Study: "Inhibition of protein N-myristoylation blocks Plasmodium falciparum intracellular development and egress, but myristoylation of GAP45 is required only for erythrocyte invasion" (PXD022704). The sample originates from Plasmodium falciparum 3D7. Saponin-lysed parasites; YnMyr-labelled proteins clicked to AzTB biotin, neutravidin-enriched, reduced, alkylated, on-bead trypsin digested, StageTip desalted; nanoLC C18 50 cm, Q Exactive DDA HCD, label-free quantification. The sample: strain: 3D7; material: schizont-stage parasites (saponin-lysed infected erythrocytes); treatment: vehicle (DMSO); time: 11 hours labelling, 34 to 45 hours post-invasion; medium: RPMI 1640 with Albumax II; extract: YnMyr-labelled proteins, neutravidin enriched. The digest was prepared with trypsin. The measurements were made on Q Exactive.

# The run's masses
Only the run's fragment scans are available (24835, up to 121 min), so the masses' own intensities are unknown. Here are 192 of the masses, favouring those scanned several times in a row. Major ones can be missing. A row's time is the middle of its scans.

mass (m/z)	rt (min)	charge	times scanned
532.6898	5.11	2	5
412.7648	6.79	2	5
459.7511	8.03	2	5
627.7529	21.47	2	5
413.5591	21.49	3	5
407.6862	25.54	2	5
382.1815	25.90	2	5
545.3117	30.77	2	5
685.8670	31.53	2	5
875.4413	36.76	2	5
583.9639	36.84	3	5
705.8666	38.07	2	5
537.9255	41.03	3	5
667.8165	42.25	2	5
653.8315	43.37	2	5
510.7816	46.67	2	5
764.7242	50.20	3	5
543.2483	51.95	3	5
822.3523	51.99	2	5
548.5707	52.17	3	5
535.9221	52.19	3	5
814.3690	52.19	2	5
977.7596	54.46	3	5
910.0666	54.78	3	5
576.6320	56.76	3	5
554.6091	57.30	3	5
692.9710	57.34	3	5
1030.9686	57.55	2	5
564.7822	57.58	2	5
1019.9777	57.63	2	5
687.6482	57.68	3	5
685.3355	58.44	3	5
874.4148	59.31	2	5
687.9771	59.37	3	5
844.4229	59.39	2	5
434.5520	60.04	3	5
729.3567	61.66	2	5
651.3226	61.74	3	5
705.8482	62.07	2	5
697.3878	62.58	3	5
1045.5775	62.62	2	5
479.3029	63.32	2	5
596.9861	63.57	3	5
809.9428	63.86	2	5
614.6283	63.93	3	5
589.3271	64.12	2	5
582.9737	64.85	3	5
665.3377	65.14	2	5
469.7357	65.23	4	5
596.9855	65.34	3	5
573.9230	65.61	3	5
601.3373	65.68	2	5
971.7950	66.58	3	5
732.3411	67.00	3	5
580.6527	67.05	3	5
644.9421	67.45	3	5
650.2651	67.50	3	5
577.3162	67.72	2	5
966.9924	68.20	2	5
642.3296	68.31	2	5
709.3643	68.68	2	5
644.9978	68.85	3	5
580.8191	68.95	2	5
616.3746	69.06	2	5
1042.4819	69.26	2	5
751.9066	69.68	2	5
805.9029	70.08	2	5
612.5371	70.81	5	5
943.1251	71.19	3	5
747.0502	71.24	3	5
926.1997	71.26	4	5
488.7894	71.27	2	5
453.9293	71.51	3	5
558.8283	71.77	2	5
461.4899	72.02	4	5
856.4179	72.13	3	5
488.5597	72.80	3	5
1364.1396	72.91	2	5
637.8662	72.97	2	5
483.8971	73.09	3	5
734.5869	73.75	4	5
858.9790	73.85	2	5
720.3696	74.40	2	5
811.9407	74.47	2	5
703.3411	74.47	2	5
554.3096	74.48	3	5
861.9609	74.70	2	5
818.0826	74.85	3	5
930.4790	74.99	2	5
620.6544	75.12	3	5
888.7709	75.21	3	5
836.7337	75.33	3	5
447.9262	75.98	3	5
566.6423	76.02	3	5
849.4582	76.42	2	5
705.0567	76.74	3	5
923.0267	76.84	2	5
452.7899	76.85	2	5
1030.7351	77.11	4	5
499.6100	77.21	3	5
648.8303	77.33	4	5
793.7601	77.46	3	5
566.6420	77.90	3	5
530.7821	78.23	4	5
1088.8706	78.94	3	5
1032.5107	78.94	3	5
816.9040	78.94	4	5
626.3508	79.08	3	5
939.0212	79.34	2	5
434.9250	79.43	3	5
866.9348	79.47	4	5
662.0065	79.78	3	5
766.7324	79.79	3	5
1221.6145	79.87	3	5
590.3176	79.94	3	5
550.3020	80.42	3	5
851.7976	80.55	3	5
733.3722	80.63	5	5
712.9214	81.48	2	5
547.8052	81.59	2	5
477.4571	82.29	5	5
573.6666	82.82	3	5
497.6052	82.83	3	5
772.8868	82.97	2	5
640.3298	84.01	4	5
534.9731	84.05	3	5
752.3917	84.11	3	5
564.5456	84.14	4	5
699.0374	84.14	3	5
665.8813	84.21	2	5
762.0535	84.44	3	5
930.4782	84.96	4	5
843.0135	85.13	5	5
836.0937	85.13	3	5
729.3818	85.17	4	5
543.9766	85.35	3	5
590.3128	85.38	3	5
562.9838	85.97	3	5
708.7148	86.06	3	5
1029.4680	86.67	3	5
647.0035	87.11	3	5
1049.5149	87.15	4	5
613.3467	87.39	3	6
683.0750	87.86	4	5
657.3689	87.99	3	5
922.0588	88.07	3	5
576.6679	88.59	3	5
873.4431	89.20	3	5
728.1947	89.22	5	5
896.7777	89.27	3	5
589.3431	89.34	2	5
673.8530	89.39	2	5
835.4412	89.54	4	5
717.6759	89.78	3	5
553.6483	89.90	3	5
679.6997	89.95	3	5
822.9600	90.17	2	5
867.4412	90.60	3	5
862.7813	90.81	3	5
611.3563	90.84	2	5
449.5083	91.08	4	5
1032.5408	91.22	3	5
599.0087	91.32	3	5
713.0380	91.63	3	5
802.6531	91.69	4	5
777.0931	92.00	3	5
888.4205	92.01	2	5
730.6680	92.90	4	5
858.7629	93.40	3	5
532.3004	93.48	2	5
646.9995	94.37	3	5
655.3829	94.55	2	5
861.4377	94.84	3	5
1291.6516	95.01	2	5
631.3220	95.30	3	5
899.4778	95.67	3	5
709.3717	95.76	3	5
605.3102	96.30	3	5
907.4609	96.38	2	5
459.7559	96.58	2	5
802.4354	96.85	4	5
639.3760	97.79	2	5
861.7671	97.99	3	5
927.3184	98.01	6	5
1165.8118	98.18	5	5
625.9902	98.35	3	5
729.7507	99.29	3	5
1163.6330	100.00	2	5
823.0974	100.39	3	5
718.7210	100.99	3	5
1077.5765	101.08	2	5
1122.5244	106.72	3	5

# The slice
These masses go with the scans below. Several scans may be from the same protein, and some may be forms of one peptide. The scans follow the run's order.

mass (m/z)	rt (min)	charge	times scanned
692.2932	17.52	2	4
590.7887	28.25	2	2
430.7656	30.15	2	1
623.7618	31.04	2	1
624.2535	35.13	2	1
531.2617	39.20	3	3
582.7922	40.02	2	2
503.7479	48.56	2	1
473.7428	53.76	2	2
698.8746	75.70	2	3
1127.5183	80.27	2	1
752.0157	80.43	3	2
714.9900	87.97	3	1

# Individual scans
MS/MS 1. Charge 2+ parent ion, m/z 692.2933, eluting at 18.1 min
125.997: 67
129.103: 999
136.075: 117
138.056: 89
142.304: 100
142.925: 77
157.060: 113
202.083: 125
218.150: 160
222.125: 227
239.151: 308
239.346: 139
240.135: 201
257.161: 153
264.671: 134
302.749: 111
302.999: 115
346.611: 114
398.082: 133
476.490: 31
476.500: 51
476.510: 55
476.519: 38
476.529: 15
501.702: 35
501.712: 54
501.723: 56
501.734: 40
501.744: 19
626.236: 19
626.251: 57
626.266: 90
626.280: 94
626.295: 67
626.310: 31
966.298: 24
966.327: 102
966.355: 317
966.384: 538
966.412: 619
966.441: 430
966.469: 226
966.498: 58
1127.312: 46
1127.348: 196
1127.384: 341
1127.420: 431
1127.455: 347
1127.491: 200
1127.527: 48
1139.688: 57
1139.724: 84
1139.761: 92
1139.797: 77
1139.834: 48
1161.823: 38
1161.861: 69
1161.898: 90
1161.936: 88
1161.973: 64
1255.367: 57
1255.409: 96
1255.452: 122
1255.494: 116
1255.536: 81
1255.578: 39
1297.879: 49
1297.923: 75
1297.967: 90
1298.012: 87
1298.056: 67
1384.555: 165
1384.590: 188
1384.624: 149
What each peak is: no assignments
Likeliest peptide: no confident match

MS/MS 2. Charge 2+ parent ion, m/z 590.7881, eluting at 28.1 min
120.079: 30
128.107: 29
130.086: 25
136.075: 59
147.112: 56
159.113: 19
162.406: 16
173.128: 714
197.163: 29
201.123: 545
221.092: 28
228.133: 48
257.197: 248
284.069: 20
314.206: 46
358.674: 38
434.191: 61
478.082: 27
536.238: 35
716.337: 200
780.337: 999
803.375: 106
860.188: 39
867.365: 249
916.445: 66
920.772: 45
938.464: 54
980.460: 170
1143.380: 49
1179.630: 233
What each peak is:
- y1, 147.11
- y6, 780.34
- y7, 867.37
- y7 2+, 434.19
- y8, 980.46
- b2, 201.12
- b3, 314.21
- y1-NH3, 130.09
- y6-CH4SO, 716.34
- y7-CH4SO, 803.38
- a2, 173.13
Likeliest peptide: SILSPM[+15.9949]QTC[+57.0215]K, 0.90
Source protein: Phospholipid scramblase (PLSCR, Q8IJH8)

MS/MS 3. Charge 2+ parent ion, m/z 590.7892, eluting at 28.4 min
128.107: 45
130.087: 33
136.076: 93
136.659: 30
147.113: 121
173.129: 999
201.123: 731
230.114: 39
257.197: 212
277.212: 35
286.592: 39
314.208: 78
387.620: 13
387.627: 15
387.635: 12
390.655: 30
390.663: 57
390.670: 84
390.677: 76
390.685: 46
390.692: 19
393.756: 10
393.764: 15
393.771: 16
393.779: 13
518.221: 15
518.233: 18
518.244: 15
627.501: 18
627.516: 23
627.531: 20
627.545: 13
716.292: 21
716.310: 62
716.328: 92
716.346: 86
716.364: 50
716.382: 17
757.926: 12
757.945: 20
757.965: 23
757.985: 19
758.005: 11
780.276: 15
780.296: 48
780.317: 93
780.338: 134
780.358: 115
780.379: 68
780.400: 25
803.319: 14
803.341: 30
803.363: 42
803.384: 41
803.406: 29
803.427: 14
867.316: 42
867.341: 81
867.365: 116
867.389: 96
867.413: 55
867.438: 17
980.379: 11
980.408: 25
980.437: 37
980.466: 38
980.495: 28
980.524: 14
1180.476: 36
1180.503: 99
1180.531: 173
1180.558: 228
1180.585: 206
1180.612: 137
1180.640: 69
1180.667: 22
The same precursor as scan 2 and at about the same time. Shared peaks include that scan's b2, b3, y1, y6, y7 and y8.
What each peak is:
- y1, 147.11
- y6, 780.34
- y6 2+, 390.67
- y7, 867.37
- y8, 980.47
- b2, 201.12
- b3, 314.21
- y1-NH3, 130.09
- y4-H2O, 518.24
- a2, 173.13
- internal-QT, 230.11
Likeliest peptide: SILSPM[+15.9949]QTC[+57.0215]K, 0.90
Source protein: Phospholipid scramblase (PLSCR, Q8IJH8)

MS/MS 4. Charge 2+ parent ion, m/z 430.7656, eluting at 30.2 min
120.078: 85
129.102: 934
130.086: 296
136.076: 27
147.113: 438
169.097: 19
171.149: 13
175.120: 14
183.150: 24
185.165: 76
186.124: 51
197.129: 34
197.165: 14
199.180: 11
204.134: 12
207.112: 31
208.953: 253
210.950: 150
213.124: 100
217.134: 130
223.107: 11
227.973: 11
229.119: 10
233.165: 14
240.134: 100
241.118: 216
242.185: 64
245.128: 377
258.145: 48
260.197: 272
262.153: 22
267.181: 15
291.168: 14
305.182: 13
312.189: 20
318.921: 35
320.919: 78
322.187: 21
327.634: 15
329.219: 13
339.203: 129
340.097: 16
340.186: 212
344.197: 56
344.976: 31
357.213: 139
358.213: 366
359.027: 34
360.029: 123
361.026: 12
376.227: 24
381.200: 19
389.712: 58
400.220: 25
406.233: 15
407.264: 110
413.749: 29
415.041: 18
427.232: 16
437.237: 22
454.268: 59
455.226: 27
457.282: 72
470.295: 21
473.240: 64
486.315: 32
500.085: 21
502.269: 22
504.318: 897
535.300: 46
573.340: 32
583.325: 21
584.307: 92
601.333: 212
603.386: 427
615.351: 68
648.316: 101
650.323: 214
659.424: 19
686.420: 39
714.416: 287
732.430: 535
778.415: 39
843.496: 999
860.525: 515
What each peak is:
- y1, 147.11
- y2, 260.20
- y3, 407.26
- y4, 504.32
- y5, 603.39
- y6, 732.43
- b2, 258.15
- b3, 357.21
- b4, 454.27
- b5, 601.33
- b6, 714.42
- y1-H2O, 129.10
- y1-NH3, 130.09
- y2-H2O, 242.19
- b2-H2O, 240.13
- b2-NH3, 241.12
- b3-H2O, 339.20
- b3-NH3, 340.19
- b4-NH3, 437.24
- b5-H2O, 583.33
- b5-NH3, 584.31
- a3, 329.22
- a5, 573.34
- a6, 686.42
- parent, 860.53
- internal-VP, 197.13
- internal-PF-CO, 217.13
- internal-EV, 229.12
- internal-PF, 245.13
- internal-VPF, 344.20
- internal-PFL, 358.21
- internal-VPFL, 457.28
- internal-EVPF, 473.24
Likeliest peptide: KEVPFLK, 0.99
Source protein: Phospholipid scramblase (PLSCR, Q8IJH8)

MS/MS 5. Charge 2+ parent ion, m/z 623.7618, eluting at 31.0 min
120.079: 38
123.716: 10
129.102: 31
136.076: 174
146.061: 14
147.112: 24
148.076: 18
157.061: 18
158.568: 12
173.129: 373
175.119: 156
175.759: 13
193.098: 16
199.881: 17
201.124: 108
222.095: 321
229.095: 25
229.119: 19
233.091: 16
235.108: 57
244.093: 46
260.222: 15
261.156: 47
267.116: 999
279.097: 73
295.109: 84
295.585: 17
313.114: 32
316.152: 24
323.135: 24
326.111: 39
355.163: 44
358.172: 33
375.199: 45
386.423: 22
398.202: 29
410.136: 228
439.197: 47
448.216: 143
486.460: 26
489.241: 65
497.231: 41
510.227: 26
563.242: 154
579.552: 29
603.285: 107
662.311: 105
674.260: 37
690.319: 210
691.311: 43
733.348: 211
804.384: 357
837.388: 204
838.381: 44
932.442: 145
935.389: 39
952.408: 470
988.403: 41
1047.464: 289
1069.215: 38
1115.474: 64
What each peak is:
- y1, 147.11
- y2, 261.16
- y3, 375.20
- y4, 489.24
- y5, 603.29
- y6, 690.32
- y7, 837.39
- y8, 952.41
- y9, 1115.47
- b2, 295.11
- b3, 410.14
- y1-H2O, 129.10
- y3-NH3, 358.17
- y8-NH3, 935.39
- a2, 267.12
- internal-NN, 229.10
- internal-FS, 235.11
- internal-YD, 279.10
- imm. F, 120.08
- imm. Y, 136.08
Likeliest peptide: MYDFSNNNNK, 0.99
Source protein: Phospholipid scramblase (PLSCR, Q8IJH8)
Another precursor seems to contribute: SLDGAAAVDSADR (2+, m/z 624.30): y1 175.12, b2 201.12, b3 316.15, y4 448.22, y5 563.24, y6 662.31, y7 733.35, y8 804.38, y10 932.44, y11 1047.46

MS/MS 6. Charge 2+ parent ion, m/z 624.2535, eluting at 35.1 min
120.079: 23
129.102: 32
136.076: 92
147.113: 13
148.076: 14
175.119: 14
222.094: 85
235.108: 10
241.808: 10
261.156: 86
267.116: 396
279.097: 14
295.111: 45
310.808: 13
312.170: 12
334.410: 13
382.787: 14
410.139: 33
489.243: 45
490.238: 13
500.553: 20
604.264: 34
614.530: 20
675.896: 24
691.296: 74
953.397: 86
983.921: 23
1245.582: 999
Relative to scan 5, this peptide measures about 0.98 Da heavier. Recurring here: that scan's b2, b3, y1, y2 and y4. Moved by the same mass: scan 5's y5 to 604.26, y6 to 691.30, y8 to 953.40.
What each peak is:
- y1, 147.11
- y2, 261.16
- y4, 489.24
- y5, 604.26
- y6, 691.30
- y8, 953.40
- b2, 295.11
- b3, 410.14
- y1-H2O, 129.10
- a2, 267.12
- internal-FS, 235.11
- internal-YD, 279.10
- imm. F, 120.08
- imm. Y, 136.08
Likeliest peptide: MYDFSN[+0.9840]NNNK, 0.90
Source protein: Phospholipid scramblase (PLSCR, Q8IJH8)

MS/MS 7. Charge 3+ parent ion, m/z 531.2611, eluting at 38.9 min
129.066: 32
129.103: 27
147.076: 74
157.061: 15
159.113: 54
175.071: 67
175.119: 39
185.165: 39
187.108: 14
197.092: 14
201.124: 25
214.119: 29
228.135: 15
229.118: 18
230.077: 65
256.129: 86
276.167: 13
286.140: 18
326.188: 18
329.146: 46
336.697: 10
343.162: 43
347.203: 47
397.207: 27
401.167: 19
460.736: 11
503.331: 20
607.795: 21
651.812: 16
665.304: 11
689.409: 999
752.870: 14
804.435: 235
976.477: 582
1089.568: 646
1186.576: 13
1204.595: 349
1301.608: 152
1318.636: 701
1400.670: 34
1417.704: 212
What each peak is: no assignments
Likeliest peptide: unidentified

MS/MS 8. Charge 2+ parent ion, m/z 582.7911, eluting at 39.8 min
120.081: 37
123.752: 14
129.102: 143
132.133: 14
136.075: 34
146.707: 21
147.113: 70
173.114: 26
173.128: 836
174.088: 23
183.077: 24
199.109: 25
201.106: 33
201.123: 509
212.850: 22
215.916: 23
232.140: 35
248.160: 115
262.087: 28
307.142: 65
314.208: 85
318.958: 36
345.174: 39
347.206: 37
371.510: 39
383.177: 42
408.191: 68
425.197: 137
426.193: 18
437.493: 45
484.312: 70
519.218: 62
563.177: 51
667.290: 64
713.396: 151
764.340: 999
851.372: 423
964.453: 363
Against scan 2, this peptide measures about 15.99 Da lighter. Recurring here: scan 2's b2, b3 and y1. Moved by the same mass, divided by the ion's charge: that scan's y6 to 764.34, y7 to 851.37, y7 2+ to 426.19, y8 to 964.45.
What each peak is:
- y1, 147.11
- y2, 307.14
- y3, 408.19
- y5, 667.29
- y6, 764.34
- y7, 851.37
- y7 2+, 426.19
- y8, 964.45
- b2, 201.12
- b3, 314.21
- y1-H2O, 129.10
- y4-NH3, 519.22
- a2, 173.13
- internal-TC[+57.0215], 262.09
Likeliest peptide: SILSPMQTC[+57.0215]K, 0.99
Source protein: Phospholipid scramblase (PLSCR, Q8IJH8)

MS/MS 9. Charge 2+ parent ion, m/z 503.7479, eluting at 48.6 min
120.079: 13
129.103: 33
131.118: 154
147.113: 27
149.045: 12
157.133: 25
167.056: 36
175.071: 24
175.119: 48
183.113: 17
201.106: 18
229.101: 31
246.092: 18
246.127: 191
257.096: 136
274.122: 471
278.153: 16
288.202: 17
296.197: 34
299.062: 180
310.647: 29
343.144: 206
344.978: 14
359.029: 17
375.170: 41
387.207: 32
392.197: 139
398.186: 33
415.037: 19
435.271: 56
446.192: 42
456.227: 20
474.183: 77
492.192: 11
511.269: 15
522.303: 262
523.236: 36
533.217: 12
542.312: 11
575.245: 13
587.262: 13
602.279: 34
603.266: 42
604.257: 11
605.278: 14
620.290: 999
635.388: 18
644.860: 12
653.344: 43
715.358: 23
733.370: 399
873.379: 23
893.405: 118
What each peak is:
- y1, 147.11
- y2, 278.15
- y3, 392.20
- y4, 523.24
- y5, 620.29
- y5 2+, 310.65
- y6, 733.37
- y7, 893.41
- b2, 274.12
- b3, 387.21
- y1-H2O, 129.10
- y3-NH3, 375.17
- y5-NH3, 603.27
- a2, 246.13
- internal-PM-CO, 201.11
- internal-PM, 229.10
- internal-MN, 246.09
- internal-PMN, 343.14
- internal-IPMN, 456.23
- internal-PMNM, 474.18
Likeliest peptide: IC[+57.0215]IPMNMK, 0.99
Source protein: Phospholipid scramblase (PLSCR, Q8IJH8)

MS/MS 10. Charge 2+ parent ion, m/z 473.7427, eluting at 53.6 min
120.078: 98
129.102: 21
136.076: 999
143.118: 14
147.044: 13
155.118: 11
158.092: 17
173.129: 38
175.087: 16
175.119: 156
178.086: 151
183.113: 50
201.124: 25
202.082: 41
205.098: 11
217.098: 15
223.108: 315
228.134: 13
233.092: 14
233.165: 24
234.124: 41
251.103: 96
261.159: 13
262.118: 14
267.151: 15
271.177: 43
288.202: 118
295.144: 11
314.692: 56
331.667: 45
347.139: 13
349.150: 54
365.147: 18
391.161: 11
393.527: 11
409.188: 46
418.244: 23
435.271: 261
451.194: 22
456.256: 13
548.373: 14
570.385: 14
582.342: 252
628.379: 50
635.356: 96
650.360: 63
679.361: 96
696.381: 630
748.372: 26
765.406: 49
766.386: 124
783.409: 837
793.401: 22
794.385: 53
What each peak is:
- y1, 175.12
- y2, 288.20
- y3, 435.27
- y4, 582.34
- y5, 696.38
- y6, 783.41
- b2, 251.10
- b3, 365.15
- y1-NH3, 158.09
- y2-NH3, 271.18
- y3-NH3, 418.24
- y5-NH3, 679.36
- y6-H2O, 765.41
- y6-NH3, 766.39
- b2-H2O, 233.09
- b3-H2O, 347.14
- a2, 223.11
- internal-SN, 202.08
- internal-FL-CO, 233.17
- internal-NF-CO, 234.12
- internal-FL, 261.16
- internal-NF, 262.12
- internal-FF-CO, 267.15
- internal-FF, 295.14
- internal-SNF, 349.15
- internal-NFF, 409.19
- imm. Y, 136.08
Likeliest peptide: YSNFFLR, 0.99
Source protein: Phospholipid scramblase (PLSCR, Q8IJH8)

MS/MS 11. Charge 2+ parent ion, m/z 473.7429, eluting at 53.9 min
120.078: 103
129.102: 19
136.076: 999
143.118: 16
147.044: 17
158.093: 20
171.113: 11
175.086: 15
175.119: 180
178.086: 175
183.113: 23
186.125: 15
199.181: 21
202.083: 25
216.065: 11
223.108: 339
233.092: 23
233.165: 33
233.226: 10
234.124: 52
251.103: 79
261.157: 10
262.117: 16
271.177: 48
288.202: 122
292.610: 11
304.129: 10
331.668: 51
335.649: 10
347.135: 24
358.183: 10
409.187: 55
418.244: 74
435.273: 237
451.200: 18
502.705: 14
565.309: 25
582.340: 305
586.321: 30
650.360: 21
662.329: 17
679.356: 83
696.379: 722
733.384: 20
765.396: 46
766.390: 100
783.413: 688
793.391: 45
The same precursor as scan 10 and at about the same time. Shared peaks include scan 10's b2, y1, y2, y3, y4, y5 and y6.
What each peak is:
- y1, 175.12
- y2, 288.20
- y3, 435.27
- y4, 582.34
- y5, 696.38
- y6, 783.41
- b2, 251.10
- y1-NH3, 158.09
- y2-NH3, 271.18
- y3-NH3, 418.24
- y4-NH3, 565.31
- y5-NH3, 679.36
- y6-H2O, 765.40
- y6-NH3, 766.39
- b2-H2O, 233.09
- b3-H2O, 347.14
- a2, 223.11
- internal-SN, 202.08
- internal-NF-CO, 234.12
- internal-NF, 262.12
- internal-NFF, 409.19
- imm. F, 120.08
- imm. Y, 136.08
Likeliest peptide: YSNFFLR, 0.99
Source protein: Phospholipid scramblase (PLSCR, Q8IJH8)

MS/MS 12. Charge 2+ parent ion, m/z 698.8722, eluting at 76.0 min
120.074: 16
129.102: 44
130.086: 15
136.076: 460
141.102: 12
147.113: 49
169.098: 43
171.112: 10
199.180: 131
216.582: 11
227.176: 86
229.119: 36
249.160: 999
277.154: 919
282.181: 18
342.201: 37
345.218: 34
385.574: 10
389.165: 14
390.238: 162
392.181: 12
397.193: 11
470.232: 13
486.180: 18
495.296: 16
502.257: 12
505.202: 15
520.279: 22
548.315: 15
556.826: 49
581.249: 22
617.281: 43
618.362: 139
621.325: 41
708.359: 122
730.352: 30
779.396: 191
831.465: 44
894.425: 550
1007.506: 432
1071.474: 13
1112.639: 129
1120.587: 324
What each peak is:
- y1, 147.11
- y4, 520.28
- y5, 621.33
- y6, 708.36
- y7, 779.40
- y8, 894.43
- y9, 1007.51
- y10, 1120.59
- b2, 277.15
- b3, 390.24
- y1-H2O, 129.10
- y1-NH3, 130.09
- a2, 249.16
- internal-LI-CO, 199.18
- internal-LI, 227.18
- internal-LD, 229.12
- internal-ILD, 342.20
- internal-ASTE, 389.17
- imm. Y, 136.08
Likeliest peptide: YLILDASTELMK, 0.99
Source protein: Phospholipid scramblase (PLSCR, Q8IJH8)

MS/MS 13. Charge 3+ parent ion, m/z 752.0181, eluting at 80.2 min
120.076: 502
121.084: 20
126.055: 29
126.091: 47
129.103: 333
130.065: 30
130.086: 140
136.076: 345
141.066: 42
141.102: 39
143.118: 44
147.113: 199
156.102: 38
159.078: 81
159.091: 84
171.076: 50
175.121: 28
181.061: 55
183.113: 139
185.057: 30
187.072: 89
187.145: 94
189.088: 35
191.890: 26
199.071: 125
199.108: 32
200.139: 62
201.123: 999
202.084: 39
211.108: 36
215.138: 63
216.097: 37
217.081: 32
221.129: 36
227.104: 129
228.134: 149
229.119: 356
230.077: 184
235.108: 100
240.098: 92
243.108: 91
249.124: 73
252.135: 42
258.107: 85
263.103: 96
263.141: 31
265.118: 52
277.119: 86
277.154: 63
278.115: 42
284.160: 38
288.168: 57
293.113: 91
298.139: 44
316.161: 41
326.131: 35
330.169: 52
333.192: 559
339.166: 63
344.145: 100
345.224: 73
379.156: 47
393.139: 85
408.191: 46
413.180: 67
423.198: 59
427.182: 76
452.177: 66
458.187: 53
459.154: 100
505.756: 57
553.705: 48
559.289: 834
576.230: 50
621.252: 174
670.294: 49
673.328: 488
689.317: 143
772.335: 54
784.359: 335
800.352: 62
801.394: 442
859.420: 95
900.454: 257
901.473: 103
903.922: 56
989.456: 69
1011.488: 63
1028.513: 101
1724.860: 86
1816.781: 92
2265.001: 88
What each peak is:
- y1, 147.11
- y2, 333.19
- y4, 559.29
- y5, 673.33
- y6, 801.39
- y7, 900.45
- y8, 1028.51
- b2, 229.12
- b3, 344.15
- b4, 458.19
- b5, 621.25
- y1-H2O, 129.10
- y1-NH3, 130.09
- y2-NH3, 316.16
- y6-NH3, 784.36
- y8-NH3, 1011.49
- y8-H2O 2+, 505.76
- b2-H2O, 211.11
- b3-H2O, 326.13
- a2, 201.12
- internal-TL-CO, 187.15
- internal-PE-CO, 199.11
- internal-QV-CO, 200.14
- internal-DN-CO, 202.08
- internal-TL, 215.14
- internal-PE, 227.10
- internal-QV, 228.13
- internal-DN, 230.08
- internal-DF-CO, 235.11
- internal-EQ-H2O, 240.10
- internal-QN, 243.11
- internal-FE-CO, 249.12
- internal-EQ, 258.11
- internal-DF, 263.10
- internal-YT, 265.12
- internal-FE, 277.12
- internal-NY, 278.12
- internal-DNY, 393.14
- internal-PEW, 413.18
- imm. Y, 136.08
- imm. W, 159.09
Likeliest peptide: DIDNYTLDFEQVQNPEWK, 0.99
Source protein: Phospholipid scramblase (PLSCR, Q8IJH8)

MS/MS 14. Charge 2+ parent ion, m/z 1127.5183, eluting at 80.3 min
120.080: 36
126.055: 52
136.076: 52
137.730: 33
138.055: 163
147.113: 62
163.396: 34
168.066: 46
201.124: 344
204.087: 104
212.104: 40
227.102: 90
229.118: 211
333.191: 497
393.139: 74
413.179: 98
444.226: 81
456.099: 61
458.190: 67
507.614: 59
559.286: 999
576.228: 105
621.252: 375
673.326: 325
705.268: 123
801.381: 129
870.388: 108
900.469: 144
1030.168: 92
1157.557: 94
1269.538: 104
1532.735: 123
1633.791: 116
Same neutral mass as scan 13, in a different charge state and at about the same time. The peaks in common include that scan's b4, b5, y1, y2, y4, y5, y6 and y7.
What each peak is:
- y1, 147.11
- y2, 333.19
- y4, 559.29
- y5, 673.33
- y6, 801.38
- y7, 900.47
- y9, 1157.56
- y12, 1532.74
- y13, 1633.79
- b2, 229.12
- b4, 458.19
- b5, 621.25
- y3-H2O, 444.23
- b6-NH3, 705.27
- a2, 201.12
- internal-NP, 212.10
- internal-PE, 227.10
- internal-DNY, 393.14
- internal-PEW, 413.18
- imm. F, 120.08
- imm. Y, 136.08
Likeliest peptide: DIDNYTLDFEQVQNPEWK, 0.99
Source protein: Phospholipid scramblase (PLSCR, Q8IJH8)

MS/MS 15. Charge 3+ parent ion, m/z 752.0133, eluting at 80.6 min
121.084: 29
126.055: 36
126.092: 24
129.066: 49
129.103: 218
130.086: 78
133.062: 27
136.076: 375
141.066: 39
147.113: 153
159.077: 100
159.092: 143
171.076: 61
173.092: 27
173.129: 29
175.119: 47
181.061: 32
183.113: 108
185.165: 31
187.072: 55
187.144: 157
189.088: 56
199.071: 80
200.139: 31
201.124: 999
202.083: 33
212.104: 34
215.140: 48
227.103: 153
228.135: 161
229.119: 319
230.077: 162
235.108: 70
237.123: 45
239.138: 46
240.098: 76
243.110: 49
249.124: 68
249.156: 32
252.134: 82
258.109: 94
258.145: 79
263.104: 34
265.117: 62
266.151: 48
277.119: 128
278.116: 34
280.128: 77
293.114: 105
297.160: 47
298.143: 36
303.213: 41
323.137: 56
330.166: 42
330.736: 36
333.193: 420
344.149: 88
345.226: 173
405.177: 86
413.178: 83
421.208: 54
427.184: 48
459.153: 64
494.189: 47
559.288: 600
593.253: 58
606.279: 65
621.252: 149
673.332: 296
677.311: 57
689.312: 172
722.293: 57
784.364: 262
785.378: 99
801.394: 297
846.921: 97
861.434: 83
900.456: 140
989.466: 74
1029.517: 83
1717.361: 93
Same neutral mass as scan 14, at another charge and at about the same time. The peaks in common include scan 14's b2, b5, y1, y2, y4, y5, y6 and y7.
What each peak is:
- y1, 147.11
- y2, 333.19
- y4, 559.29
- y5, 673.33
- y6, 801.39
- y7, 900.46
- b2, 229.12
- b3, 344.15
- b5, 621.25
- b6, 722.29
- y1-H2O, 129.10
- y1-NH3, 130.09
- y6-NH3, 784.36
- a2, 201.12
- a5, 593.25
- internal-TL-CO, 187.14
- internal-QV-CO, 200.14
- internal-DN-CO, 202.08
- internal-NP, 212.10
- internal-TL, 215.14
- internal-PE, 227.10
- internal-QV, 228.14
- internal-DN, 230.08
- internal-DF-CO, 235.11
- internal-YT-CO, 237.12
- internal-EQ-H2O, 240.10
- internal-QN, 243.11
- internal-FE-CO, 249.12
- internal-EQ, 258.11
- internal-DF, 263.10
- internal-YT, 265.12
- internal-FE, 277.12
- internal-NY, 278.12
- internal-TLD, 330.17
- internal-FEQ, 405.18
- internal-DNYT, 494.19
- imm. Y, 136.08
- imm. W, 159.09
Likeliest peptide: DIDNYTLDFEQVQNPEWK, 0.99
Source protein: Phospholipid scramblase (PLSCR, Q8IJH8)

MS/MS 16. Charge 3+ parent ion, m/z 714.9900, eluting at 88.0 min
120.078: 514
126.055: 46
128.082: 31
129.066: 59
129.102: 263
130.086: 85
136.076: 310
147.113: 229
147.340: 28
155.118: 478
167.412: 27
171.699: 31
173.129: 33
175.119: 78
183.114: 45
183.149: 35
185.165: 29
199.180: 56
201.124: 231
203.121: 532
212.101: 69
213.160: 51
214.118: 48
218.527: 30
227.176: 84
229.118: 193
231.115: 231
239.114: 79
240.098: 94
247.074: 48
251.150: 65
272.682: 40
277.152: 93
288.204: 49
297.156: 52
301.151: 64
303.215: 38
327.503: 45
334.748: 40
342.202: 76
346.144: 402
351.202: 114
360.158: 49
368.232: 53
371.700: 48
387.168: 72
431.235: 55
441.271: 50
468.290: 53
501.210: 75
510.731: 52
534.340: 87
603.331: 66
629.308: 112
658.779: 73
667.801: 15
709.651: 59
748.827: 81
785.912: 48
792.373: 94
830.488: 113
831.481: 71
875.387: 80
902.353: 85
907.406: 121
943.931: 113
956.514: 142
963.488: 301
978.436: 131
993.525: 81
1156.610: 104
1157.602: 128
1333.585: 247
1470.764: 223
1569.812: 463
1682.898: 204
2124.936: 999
What each peak is:
- y1, 147.11
- y3, 351.20
- y5, 629.31
- y6, 792.37
- y7, 907.41
- y8, 978.44
- y15 2+, 943.93
- y1-H2O, 129.10
- y1-NH3, 130.09
- y2-NH3, 277.15
- b2-H2O, 239.11
- b2-NH3, 240.10
- b3-NH3, 387.17
- b4-H2O, 501.21
- b11-H2O, 1333.59
- b12-H2O 2+, 748.83
- imm. Y, 136.08
Likeliest peptide: QQFDDREFVADYFMGFK, 0.90
Source protein: Phospholipid scramblase (PLSCR, Q8IJH8)
Another precursor seems to contribute: VMDIIVNSLYTDKDVFLR (3+, m/z 714.38): y1 175.12, b2 231.12, y2 288.20, b3 346.14, y4 534.34, y12 1470.76, y14 1682.90

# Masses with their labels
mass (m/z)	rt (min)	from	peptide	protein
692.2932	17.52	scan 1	unknown	-
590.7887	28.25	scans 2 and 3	SILSPM[+15.9949]QTC[+57.0215]K	PLSCR
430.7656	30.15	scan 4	KEVPFLK	PLSCR
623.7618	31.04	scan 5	MYDFSNNNNK	PLSCR
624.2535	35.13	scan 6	MYDFSN[+0.9840]NNNK	PLSCR
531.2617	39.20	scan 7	unknown	-
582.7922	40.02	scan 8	SILSPMQTC[+57.0215]K	PLSCR
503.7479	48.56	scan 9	IC[+57.0215]IPMNMK	PLSCR
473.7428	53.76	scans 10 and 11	YSNFFLR	PLSCR
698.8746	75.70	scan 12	YLILDASTELMK	PLSCR
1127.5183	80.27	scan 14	DIDNYTLDFEQVQNPEWK	PLSCR
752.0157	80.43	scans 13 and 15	DIDNYTLDFEQVQNPEWK	PLSCR
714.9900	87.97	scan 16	QQFDDREFVADYFMGFK	PLSCR

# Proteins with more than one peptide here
- Scans 2, 3, 4, 5, 6, 8, 9, 10, 11, 12, 13, 14, 15 and 16: 8 peptides of Phospholipid scramblase (PLSCR, Q8IJH8). These scans cover residues 47-56, 59-75, 82-93, 111-118, 151-160, 210-216, 229-235 and 240-257 of its 275 residues.